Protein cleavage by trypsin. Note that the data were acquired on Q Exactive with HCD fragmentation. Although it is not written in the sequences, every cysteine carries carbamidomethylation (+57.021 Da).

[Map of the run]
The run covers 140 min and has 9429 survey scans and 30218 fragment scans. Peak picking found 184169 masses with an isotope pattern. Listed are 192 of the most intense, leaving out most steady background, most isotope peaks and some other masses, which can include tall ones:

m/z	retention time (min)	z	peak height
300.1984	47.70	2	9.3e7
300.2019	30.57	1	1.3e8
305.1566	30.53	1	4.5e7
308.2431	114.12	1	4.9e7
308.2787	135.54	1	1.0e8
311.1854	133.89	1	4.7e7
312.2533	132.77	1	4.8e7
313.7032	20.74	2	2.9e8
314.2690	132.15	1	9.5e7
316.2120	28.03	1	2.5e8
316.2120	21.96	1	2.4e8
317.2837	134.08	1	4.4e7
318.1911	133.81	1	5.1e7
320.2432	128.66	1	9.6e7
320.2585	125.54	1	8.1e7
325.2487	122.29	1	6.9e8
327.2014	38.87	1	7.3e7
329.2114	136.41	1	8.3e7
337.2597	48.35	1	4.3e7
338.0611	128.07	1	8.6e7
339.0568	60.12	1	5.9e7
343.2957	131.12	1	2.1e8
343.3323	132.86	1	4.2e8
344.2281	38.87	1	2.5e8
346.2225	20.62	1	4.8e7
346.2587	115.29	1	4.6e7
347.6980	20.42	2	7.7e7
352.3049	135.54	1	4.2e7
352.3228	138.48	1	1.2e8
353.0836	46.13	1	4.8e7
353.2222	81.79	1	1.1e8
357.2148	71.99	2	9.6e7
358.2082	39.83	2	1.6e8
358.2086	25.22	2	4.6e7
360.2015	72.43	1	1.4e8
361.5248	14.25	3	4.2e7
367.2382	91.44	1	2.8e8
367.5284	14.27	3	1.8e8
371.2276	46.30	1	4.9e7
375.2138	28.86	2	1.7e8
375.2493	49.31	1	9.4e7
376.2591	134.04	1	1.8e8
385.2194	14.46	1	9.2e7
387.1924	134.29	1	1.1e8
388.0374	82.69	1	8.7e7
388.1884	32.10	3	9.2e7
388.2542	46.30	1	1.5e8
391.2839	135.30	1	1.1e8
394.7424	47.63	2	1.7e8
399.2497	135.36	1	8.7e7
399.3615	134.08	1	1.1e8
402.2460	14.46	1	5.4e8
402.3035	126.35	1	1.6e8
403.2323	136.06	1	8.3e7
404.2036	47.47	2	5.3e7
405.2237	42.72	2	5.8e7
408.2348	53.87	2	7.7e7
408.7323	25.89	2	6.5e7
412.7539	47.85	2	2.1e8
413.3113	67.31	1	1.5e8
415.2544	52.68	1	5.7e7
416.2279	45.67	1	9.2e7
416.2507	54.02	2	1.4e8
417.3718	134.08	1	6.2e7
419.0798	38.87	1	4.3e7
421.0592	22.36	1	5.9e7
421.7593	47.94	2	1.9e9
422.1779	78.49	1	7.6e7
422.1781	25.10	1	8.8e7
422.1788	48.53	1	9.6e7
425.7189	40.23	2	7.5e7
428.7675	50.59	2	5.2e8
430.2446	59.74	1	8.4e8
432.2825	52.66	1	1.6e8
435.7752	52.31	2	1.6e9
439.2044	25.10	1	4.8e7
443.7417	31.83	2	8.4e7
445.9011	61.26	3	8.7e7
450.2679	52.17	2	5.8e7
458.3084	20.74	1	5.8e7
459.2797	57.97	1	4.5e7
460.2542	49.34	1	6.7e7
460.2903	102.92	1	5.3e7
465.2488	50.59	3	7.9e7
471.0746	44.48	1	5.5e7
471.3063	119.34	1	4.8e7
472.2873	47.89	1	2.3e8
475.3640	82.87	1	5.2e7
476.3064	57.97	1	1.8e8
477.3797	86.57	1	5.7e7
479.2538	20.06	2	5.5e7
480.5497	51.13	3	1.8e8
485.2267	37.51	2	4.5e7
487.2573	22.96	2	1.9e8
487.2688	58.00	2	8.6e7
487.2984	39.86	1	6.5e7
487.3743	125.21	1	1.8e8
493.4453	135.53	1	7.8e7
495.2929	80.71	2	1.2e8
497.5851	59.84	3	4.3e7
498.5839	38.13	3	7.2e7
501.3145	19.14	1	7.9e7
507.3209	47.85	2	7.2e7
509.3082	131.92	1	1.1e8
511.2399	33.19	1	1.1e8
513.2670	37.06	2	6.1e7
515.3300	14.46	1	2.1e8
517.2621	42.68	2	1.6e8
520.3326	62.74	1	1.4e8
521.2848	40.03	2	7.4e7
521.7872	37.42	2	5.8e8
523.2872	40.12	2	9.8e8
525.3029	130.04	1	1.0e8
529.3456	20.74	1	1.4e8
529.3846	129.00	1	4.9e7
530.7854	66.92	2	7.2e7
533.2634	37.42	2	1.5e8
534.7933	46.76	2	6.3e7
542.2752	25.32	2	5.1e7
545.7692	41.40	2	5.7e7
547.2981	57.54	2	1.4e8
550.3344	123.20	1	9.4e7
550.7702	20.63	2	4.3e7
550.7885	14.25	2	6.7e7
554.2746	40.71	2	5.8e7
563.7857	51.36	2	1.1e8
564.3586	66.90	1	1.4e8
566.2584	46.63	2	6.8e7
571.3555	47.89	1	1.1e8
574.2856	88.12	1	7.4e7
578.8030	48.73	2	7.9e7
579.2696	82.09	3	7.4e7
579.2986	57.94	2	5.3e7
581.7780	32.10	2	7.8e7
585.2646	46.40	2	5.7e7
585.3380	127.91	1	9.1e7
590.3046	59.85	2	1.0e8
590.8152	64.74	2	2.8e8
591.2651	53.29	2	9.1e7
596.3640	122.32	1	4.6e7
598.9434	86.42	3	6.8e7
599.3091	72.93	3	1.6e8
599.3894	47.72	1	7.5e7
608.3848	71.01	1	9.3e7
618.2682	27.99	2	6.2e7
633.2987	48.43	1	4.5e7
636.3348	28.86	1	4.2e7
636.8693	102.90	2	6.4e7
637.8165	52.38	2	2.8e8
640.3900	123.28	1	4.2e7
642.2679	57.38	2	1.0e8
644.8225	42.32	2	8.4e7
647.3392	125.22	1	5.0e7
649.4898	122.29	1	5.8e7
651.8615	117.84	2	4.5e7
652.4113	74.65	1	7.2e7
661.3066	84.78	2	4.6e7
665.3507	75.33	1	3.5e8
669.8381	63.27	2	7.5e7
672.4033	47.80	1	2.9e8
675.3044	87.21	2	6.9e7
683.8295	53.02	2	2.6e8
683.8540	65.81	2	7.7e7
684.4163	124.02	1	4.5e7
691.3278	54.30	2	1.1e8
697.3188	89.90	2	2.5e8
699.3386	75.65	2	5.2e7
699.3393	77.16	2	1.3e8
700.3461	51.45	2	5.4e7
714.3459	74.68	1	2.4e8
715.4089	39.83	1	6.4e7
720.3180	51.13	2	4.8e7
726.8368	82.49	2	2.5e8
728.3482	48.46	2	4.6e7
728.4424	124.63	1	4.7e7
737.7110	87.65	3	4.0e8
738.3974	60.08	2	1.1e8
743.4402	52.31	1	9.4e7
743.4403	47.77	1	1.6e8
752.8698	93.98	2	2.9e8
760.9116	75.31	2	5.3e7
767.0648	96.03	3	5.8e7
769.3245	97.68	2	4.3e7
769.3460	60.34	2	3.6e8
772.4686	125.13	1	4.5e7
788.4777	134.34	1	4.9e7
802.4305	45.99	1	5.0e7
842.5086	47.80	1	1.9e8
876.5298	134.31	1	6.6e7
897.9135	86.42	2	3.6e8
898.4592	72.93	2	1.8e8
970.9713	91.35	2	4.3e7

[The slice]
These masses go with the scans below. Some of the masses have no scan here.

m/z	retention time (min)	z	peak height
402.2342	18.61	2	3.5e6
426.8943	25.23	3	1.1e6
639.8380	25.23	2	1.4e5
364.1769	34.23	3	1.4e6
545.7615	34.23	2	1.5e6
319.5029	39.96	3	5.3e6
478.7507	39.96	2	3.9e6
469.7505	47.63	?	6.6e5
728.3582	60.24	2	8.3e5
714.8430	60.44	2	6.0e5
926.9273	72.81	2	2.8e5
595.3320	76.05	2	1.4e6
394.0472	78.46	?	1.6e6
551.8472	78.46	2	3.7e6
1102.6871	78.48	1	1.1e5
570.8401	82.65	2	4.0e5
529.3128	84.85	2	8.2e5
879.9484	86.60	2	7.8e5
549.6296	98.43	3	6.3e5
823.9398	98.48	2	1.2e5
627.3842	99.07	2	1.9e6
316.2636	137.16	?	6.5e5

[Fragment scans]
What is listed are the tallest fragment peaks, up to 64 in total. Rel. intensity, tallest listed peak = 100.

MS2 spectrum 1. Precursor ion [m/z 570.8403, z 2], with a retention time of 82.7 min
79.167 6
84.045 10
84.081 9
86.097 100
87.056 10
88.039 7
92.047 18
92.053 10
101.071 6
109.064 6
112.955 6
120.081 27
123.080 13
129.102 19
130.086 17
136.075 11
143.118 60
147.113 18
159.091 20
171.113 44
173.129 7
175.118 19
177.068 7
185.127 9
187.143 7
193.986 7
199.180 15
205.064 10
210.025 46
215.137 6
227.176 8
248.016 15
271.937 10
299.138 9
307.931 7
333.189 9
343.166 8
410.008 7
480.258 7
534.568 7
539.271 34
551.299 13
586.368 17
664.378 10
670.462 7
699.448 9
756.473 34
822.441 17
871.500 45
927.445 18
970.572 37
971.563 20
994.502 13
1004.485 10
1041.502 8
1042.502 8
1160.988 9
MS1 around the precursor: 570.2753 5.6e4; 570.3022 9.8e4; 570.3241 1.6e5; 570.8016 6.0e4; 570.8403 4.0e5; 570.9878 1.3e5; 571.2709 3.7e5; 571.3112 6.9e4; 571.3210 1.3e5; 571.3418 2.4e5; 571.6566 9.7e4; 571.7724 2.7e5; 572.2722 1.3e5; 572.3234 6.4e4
Top hit: AVVDGLNIAIR 0.99
Ion assignments: 86.097 L/I immonium, 87.056 N immonium, 88.039 D immonium, 143.118 a2+, 171.113 b2+, 175.118 y1+, 586.368 y5+, 699.448 y6+, 756.473 y7+, 871.500 y8+, 970.572 y9+

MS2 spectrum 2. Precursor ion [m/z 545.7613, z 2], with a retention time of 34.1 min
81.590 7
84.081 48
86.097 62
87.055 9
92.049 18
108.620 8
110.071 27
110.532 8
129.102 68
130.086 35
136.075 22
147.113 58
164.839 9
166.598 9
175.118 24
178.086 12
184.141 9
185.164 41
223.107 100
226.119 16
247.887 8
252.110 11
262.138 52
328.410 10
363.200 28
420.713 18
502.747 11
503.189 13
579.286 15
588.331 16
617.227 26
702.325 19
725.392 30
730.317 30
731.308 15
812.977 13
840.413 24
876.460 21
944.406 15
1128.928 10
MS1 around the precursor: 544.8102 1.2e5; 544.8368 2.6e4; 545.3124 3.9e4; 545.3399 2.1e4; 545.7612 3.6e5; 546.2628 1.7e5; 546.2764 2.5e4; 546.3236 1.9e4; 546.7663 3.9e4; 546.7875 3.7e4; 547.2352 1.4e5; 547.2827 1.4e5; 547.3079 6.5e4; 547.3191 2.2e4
Top hit: SYDHNLVDK 0.99
Ion assignments: 84.081 K-NH3 immonium, 86.097 L/I immonium, 87.055 N immonium, 110.071 H immonium, 129.102 y1-H2O+, 130.086 y1-NH3+, 136.075 Y immonium, 147.113 y1+, 223.107 a2+, 252.110 internal-HN, 262.138 y2+, 363.200 y6++, 420.713 y7++, 503.189 b4+, 588.331 y5+, 617.227 b5+, 725.392 y6+, 730.317 b6+, 840.413 y7+, 944.406 b8+

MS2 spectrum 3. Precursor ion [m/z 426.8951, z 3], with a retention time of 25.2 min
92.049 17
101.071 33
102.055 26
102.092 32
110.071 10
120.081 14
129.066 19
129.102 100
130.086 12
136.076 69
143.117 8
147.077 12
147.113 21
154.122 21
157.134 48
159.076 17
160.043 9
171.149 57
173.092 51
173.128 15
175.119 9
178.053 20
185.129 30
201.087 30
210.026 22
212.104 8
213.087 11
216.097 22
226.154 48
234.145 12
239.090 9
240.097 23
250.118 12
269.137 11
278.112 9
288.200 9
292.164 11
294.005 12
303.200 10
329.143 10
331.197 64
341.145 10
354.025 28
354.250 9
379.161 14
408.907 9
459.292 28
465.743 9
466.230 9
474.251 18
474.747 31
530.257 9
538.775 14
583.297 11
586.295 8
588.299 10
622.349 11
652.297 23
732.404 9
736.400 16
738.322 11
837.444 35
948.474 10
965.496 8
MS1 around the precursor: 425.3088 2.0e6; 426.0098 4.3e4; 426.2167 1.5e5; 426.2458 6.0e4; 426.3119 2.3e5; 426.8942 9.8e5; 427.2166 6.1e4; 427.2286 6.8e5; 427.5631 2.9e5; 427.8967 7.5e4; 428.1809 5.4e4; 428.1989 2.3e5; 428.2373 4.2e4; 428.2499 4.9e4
Top hit: IAEQTNYKPKS 0.99
Ion assignments: 101.071 Q immonium, 102.055 E immonium, 136.076 Y immonium, 157.134 a2+, 185.129 b2+, 234.145 y2+, 329.143 internal-AEQ, 331.197 y3+, 354.250 internal-KPK, 379.161 internal-TNY, 459.292 y4+, 465.743 b8-H2O++, 466.230 b8-NH3++, 474.251 y8-H2O++, 474.747 b8++, 538.775 y9-H2O++, 583.297 y10++, 622.349 y5+, 736.400 y6+, 837.444 y7+, 948.474 b8+, 965.496 y8+

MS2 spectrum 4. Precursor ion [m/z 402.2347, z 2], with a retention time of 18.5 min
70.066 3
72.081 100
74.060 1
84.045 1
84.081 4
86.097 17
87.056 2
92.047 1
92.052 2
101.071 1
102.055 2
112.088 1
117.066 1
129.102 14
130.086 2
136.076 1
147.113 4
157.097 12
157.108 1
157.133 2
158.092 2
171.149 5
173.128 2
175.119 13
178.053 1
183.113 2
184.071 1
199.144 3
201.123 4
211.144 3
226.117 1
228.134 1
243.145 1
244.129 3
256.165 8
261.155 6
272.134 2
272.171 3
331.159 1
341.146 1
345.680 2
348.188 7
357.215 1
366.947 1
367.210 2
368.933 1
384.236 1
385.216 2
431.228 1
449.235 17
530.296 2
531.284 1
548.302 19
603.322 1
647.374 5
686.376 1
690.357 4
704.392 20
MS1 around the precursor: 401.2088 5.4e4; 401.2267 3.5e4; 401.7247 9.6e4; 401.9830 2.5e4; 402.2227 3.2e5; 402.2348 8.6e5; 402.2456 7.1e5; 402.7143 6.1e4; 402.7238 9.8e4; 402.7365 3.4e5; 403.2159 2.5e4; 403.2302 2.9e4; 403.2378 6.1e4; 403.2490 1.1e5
Top hit: VGVVTSNK 0.99
Ion assignments: 72.081 V immonium, 74.060 T immonium, 84.081 K-NH3 immonium, 87.056 N immonium, 129.102 a2+, 130.086 y1-NH3+, 147.113 y1+, 157.097 b2+, 171.149 internal-VV-CO, 173.128 internal-VT-CO, 183.113 internal-VT-H2O, 199.144 internal-VV, 201.123 internal-VT, 243.145 y2-H2O+, 244.129 y2-NH3+, 256.165 b3+, 261.155 y2+, 331.159 y3-NH3+, 348.188 y3+, 357.215 internal-GVVT, 431.228 y4-H2O+, 449.235 y4+, 530.296 y5-H2O+, 548.302 y5+, 647.374 y6+, 686.376 y7-H2O+, 704.392 y7+

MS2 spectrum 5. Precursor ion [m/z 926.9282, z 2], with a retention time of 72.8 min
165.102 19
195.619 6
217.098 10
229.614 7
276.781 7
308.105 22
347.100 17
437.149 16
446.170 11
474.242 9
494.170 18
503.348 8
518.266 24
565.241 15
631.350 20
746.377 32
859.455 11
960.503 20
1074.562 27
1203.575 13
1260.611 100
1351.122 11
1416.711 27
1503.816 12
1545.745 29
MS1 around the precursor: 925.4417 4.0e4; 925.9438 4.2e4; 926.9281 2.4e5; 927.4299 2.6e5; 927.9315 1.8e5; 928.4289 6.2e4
Top hit: FCEGVGENTLDIANASR 0.99
Ion assignments: 308.105 b2+, 347.100 internal-CEG, 437.149 b3+, 446.170 internal-CEGV, 494.170 b4+, 518.266 y5+, 631.350 y6+, 746.377 y7+, 859.455 y8+, 960.503 y9+, 1074.562 y10+, 1203.575 y11+, 1260.611 y12+, 1416.711 y14+, 1545.745 y15+

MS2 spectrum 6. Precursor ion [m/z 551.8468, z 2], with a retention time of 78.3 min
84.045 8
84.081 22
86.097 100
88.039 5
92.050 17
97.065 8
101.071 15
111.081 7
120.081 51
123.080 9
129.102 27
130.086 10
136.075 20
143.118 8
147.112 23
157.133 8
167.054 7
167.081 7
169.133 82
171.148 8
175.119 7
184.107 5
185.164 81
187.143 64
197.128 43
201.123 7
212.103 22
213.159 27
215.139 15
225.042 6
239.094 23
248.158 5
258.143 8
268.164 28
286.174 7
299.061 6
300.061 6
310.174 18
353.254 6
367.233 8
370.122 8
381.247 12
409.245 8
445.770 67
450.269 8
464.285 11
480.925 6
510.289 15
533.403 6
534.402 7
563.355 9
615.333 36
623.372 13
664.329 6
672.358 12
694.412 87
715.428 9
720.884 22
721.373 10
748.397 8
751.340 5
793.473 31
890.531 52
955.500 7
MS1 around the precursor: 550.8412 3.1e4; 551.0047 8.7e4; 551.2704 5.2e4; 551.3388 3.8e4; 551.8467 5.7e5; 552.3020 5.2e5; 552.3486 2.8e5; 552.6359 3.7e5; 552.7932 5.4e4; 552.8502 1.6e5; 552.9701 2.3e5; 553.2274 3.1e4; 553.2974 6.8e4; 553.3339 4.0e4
Top hit: VLPVAITVYK 0.99
Ion assignments: 84.081 K-NH3 immonium, 86.097 L/I immonium, 129.102 y1-H2O+, 130.086 y1-NH3+, 136.075 Y immonium, 147.112 y1+, 169.133 internal-PV-CO, 185.164 a2+, 187.143 internal-IT-CO, 197.128 internal-PV, 201.123 internal-TV, 213.159 b2+, 215.139 internal-IT, 268.164 internal-PVA, 286.174 internal-AIT, 310.174 y2+, 381.247 internal-LPVA, 409.245 y3+, 445.770 y8++, 510.289 y4+, 623.372 y5+, 694.412 y6+, 793.473 y7+, 890.531 y8+

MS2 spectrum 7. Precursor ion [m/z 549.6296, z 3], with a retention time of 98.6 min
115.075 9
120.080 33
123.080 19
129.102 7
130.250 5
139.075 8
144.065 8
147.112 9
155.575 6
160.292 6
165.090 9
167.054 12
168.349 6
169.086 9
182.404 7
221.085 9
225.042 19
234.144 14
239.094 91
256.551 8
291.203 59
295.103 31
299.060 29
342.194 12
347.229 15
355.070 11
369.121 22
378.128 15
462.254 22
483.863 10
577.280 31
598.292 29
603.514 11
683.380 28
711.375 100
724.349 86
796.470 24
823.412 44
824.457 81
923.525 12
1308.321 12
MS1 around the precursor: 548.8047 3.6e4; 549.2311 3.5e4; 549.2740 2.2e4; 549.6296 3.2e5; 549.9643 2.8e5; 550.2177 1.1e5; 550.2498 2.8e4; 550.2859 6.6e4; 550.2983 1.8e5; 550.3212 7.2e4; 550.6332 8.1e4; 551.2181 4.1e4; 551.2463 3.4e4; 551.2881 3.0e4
Top hit: DTGRPALIVFDDLSK 0.99
Ion assignments: 120.080 F immonium, 129.102 y1-H2O+, 147.112 y1+, 234.144 y2+, 347.229 y3+, 378.128 internal-FDD, 462.254 y4+, 577.280 y5+, 598.292 b6+, 683.380 a7+, 711.375 b7+, 724.349 y6+, 796.470 a8+, 823.412 y7+, 824.457 b8+, 923.525 b9+

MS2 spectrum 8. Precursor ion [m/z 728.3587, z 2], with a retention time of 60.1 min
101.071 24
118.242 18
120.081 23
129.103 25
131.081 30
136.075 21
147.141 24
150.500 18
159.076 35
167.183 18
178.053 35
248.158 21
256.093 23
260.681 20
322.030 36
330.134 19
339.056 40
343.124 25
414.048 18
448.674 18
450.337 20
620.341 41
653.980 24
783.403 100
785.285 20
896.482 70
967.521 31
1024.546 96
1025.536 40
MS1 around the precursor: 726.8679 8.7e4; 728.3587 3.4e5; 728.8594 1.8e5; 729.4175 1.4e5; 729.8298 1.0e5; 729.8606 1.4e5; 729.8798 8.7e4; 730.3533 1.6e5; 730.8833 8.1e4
Top hit: SASDAGALYGSVTTR 0.90
Ion assignments: 131.081 a2+, 136.075 Y immonium, 159.076 b2+, 343.124 b4-H2O+, 620.341 y6+, 783.403 y7+, 896.482 y8+, 967.521 y9+, 1024.546 y10+

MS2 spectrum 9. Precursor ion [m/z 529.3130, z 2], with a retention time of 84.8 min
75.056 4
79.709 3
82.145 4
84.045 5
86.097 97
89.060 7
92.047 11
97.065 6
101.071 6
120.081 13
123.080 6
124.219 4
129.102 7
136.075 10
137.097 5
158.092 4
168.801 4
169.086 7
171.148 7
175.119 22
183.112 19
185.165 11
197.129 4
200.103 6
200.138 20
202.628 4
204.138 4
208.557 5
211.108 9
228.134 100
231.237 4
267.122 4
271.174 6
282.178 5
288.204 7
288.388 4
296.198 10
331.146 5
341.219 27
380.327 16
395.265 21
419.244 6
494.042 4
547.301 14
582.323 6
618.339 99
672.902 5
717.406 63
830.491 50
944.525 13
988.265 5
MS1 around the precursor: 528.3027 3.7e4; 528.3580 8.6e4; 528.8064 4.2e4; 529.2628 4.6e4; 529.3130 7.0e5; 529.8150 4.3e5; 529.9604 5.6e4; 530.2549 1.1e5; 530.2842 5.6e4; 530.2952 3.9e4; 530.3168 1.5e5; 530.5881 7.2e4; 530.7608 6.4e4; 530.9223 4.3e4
Top hit: LNLVAQMIR 0.99
Ion assignments: 84.045 Q-NH3 immonium, 86.097 L/I immonium, 101.071 Q immonium, 158.092 y1-NH3+, 175.119 y1+, 200.103 internal-AQ, 200.138 a2+, 211.108 b2-NH3+, 228.134 b2+, 271.174 y2-NH3+, 288.204 y2+, 331.146 internal-AQM, 341.219 b3+, 419.244 y3+, 547.301 y4+, 618.339 y5+, 717.406 y6+, 830.491 y7+, 944.525 y8+

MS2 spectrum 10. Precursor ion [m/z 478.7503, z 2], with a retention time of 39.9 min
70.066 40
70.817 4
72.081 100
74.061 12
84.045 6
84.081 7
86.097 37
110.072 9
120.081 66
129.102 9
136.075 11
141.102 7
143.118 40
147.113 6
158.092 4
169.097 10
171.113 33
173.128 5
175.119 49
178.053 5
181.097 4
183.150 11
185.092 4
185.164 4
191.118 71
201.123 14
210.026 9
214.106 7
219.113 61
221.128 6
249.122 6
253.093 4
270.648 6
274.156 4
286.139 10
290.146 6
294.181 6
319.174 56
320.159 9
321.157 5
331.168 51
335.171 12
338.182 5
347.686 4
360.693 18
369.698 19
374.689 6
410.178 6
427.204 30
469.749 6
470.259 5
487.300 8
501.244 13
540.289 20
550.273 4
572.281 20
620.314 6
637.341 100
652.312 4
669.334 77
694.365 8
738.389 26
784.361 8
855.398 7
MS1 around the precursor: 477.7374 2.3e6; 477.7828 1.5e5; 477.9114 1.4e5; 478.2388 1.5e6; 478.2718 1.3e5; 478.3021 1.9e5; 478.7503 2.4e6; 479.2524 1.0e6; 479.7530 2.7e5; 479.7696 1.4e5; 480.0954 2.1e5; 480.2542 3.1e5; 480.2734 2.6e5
Top hit: AFTPLHDR 0.99
Ion assignments: 70.066 P immonium, 74.061 T immonium, 86.097 L/I immonium, 110.072 H immonium, 120.081 F immonium, 158.092 y1-NH3+, 175.119 y1+, 191.118 a2+, 219.113 b2+, 221.128 internal-FT-CO, 249.122 internal-FT, 253.093 internal-HD, 270.648 y4++, 290.146 y2+, 319.174 y5++, 320.159 b3+, 360.693 y6-H2O++, 369.698 y6++, 410.178 y3-NH3+, 427.204 y3+, 469.749 precursor-H2O++, 540.289 y4+, 620.314 y5-NH3+, 637.341 y5+, 738.389 y6+

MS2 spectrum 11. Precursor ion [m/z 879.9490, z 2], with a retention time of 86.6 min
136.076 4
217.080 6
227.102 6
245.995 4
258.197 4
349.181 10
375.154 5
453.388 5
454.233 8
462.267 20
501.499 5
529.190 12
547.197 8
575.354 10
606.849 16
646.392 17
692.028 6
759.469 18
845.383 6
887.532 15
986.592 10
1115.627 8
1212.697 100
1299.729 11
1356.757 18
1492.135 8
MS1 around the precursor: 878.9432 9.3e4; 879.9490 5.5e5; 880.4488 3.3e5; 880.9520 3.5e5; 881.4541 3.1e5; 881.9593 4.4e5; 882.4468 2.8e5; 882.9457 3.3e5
Top hit: EGDTGSPEVQIAILSSR 0.99
Ion assignments: 217.080 internal-DT, 227.102 internal-PE, 349.181 y3+, 454.233 internal-PEVQ, 462.267 y4+, 529.190 b6-H2O+, 547.197 b6+, 575.354 y5+, 606.849 y11++, 646.392 y6+, 759.469 y7+, 887.532 y8+, 986.592 y9+, 1115.627 y10+, 1212.697 y11+, 1299.729 y12+, 1356.757 y13+

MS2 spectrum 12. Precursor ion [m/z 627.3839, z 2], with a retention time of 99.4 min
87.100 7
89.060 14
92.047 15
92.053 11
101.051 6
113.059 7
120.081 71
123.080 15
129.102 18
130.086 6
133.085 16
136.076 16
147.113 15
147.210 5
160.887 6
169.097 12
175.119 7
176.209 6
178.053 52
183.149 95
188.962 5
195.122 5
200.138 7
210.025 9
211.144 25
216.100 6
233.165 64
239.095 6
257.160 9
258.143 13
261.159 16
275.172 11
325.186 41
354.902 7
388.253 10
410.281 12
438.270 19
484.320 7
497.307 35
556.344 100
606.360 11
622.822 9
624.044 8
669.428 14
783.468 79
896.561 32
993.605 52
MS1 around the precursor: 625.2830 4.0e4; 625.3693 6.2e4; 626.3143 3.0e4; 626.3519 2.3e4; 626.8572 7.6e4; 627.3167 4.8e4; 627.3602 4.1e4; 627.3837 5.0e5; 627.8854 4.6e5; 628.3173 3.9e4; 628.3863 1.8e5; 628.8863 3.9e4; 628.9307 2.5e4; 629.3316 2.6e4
Top hit: IFPINLPAIQK 0.99
Ion assignments: 120.081 F immonium, 129.102 y1-H2O+, 130.086 y1-NH3+, 147.113 y1+, 169.097 internal-PA, 183.149 internal-PI-CO, 211.144 internal-PI, 233.165 a2+, 257.160 y2-H2O+, 258.143 y2-NH3+, 261.159 b2+, 275.172 y2+, 325.186 internal-PIN, 388.253 y3+, 438.270 internal-PINL, 497.307 y9++, 556.344 y5+, 606.360 internal-PINLPA, 669.428 y6+, 783.468 y7+, 896.561 y8+, 993.605 y9+

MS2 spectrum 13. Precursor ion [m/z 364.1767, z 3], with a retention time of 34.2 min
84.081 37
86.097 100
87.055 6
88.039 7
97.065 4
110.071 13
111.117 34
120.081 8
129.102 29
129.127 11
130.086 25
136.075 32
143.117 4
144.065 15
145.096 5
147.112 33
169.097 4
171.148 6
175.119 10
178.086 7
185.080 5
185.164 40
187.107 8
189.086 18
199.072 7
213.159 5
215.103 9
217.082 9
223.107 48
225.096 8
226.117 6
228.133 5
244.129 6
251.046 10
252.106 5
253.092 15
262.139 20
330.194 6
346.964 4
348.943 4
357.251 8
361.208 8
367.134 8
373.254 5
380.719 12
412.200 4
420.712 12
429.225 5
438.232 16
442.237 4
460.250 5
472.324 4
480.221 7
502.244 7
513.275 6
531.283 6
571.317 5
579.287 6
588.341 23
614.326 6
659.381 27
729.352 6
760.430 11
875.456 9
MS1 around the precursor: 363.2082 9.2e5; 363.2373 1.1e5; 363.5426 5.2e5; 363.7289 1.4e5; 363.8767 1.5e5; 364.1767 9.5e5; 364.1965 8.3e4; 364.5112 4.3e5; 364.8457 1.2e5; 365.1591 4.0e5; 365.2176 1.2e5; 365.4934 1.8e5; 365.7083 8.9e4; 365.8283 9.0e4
Same neutral mass as scan 2, at another charge and at about the same time. Recurring here: that scan's y1+, y2+ and y7++.
Top hit: SYDHNLVDK 0.99
Ion assignments: 84.081 K-NH3 immonium, 86.097 L/I immonium, 87.055 N immonium, 88.039 D immonium, 110.071 H immonium, 129.102 y1-H2O+, 130.086 y1-NH3+, 136.075 Y immonium, 147.112 y1+, 185.164 internal-LV-CO, 187.107 internal-VD-CO, 213.159 internal-LV, 215.103 internal-VD, 223.107 a2+, 225.096 internal-DH-CO, 228.133 internal-NL, 244.129 y2-H2O+, 252.106 internal-HN, 253.092 internal-DH, 262.139 y2+, 361.208 y3+, 367.134 internal-DHN, 412.200 y7-NH3++, 420.712 y7++, 480.221 internal-DHNL, 502.244 y8++

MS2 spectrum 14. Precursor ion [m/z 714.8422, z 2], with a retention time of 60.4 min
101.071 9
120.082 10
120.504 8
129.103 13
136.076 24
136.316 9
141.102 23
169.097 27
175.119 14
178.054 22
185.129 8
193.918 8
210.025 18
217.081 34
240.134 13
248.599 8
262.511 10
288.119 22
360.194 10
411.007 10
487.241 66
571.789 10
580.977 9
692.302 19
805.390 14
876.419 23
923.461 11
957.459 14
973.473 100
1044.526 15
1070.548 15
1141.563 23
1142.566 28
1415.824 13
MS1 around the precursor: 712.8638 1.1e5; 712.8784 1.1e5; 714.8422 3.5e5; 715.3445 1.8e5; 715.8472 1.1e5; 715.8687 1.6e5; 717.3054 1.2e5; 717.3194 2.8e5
Top hit: TDAPAPAVQE(me)MER 0.30; TDAPAPAVQEME(me)R 0.30
Ion assignments under the best match: 101.071 Q immonium, 141.102 internal-AP-CO, 169.097 internal-AP, 175.119 y1+, 217.081 b2+, 240.134 internal-APA, 288.119 b3+, 487.241 y8++, 805.390 y6+, 876.419 y7+, 973.473 y8+, 1044.526 y9+, 1141.563 y10+, 1142.566 y10+ M+1

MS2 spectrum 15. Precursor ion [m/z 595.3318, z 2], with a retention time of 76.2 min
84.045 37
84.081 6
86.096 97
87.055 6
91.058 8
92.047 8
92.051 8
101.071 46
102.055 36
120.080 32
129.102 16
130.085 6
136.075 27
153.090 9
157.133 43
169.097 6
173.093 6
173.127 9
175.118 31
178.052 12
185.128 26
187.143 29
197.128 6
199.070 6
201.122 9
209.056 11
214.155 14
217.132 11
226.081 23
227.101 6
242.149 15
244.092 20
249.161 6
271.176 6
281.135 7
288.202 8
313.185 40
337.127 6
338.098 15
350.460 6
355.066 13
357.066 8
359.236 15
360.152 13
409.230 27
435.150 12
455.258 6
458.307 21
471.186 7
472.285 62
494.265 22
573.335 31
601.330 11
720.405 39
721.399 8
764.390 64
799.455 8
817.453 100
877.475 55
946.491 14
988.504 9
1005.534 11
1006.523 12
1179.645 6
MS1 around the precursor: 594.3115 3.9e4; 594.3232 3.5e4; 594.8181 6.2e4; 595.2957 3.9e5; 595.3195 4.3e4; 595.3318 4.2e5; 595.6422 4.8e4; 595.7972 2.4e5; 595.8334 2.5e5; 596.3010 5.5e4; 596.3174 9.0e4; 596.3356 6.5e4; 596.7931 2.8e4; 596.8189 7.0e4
Top hit: ALQLYEPSLR 0.98
Ion assignments: 84.045 E-H2O immonium, 86.096 L/I immonium, 101.071 Q immonium, 102.055 E immonium, 136.075 Y immonium, 157.133 a2+, 173.127 internal-SL-CO, 175.118 y1+, 185.128 b2+, 201.122 internal-SL, 214.155 internal-LQ-CO, 227.101 internal-EP, 242.149 internal-LQ, 271.176 y2-NH3+, 288.202 y2+, 313.185 b3+, 455.258 y4-NH3+, 472.285 y4+, 494.265 y8-H2O++, 601.330 y5+, 764.390 y6+, 877.475 y7+, 988.504 y8-NH3+, 1005.534 y8+

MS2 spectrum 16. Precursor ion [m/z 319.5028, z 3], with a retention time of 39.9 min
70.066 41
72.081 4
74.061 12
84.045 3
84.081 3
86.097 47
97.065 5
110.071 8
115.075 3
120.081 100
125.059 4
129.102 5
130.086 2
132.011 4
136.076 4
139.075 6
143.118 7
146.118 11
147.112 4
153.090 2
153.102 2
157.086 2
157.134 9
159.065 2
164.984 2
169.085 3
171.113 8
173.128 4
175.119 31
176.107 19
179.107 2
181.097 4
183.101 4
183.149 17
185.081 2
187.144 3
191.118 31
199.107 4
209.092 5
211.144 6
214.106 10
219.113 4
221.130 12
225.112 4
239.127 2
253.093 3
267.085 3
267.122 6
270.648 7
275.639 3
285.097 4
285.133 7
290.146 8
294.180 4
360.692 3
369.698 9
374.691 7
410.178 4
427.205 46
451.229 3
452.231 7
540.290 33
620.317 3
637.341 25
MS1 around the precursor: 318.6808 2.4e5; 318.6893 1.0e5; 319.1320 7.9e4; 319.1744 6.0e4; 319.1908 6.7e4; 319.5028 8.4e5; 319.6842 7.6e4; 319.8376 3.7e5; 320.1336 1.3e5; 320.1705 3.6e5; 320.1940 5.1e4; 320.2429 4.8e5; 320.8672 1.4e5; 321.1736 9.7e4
Same neutral mass as scan 10, in a different charge state and at about the same time. The peaks in common include scan 10's b2+, y1+, y2+, y3+, y4+, y4++, y5+ and y6++.
Top hit: AFTPLHDR 0.99
Ion assignments: 70.066 P immonium, 74.061 T immonium, 86.097 L/I immonium, 110.071 H immonium, 120.081 F immonium, 171.113 internal-TP-CO, 175.119 y1+, 181.097 internal-TP-H2O, 183.149 internal-PL-CO, 191.118 a2+, 199.107 internal-TP, 211.144 internal-PL, 214.106 y3++, 219.113 b2+, 253.093 internal-HD, 270.648 y4++, 290.146 y2+, 360.692 y6-H2O++, 369.698 y6++, 410.178 y3-NH3+, 427.205 y3+, 540.290 y4+, 620.317 y5-NH3+, 637.341 y5+

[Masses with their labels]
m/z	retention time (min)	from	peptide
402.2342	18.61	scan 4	VGVVTSNK
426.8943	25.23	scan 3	IAEQTNYKPKS
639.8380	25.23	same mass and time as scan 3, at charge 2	IAEQTNYKPKS
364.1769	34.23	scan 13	SYDHNLVDK
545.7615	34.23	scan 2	SYDHNLVDK
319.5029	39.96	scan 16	AFTPLHDR
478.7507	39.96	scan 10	AFTPLHDR
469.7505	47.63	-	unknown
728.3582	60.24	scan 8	SASDAGALYGSVTTR
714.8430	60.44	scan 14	TDAPAPAVQE(me)MER (only a guess)
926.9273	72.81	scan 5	FCEGVGENTLDIANASR
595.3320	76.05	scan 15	ALQLYEPSLR
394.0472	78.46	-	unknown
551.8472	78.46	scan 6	VLPVAITVYK
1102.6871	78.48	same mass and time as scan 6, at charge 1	VLPVAITVYK
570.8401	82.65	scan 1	AVVDGLNIAIR
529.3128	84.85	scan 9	LNLVAQMIR
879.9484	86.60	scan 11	EGDTGSPEVQIAILSSR
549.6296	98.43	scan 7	DTGRPALIVFDDLSK
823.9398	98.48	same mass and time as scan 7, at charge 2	DTGRPALIVFDDLSK
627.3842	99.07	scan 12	IFPINLPAIQK
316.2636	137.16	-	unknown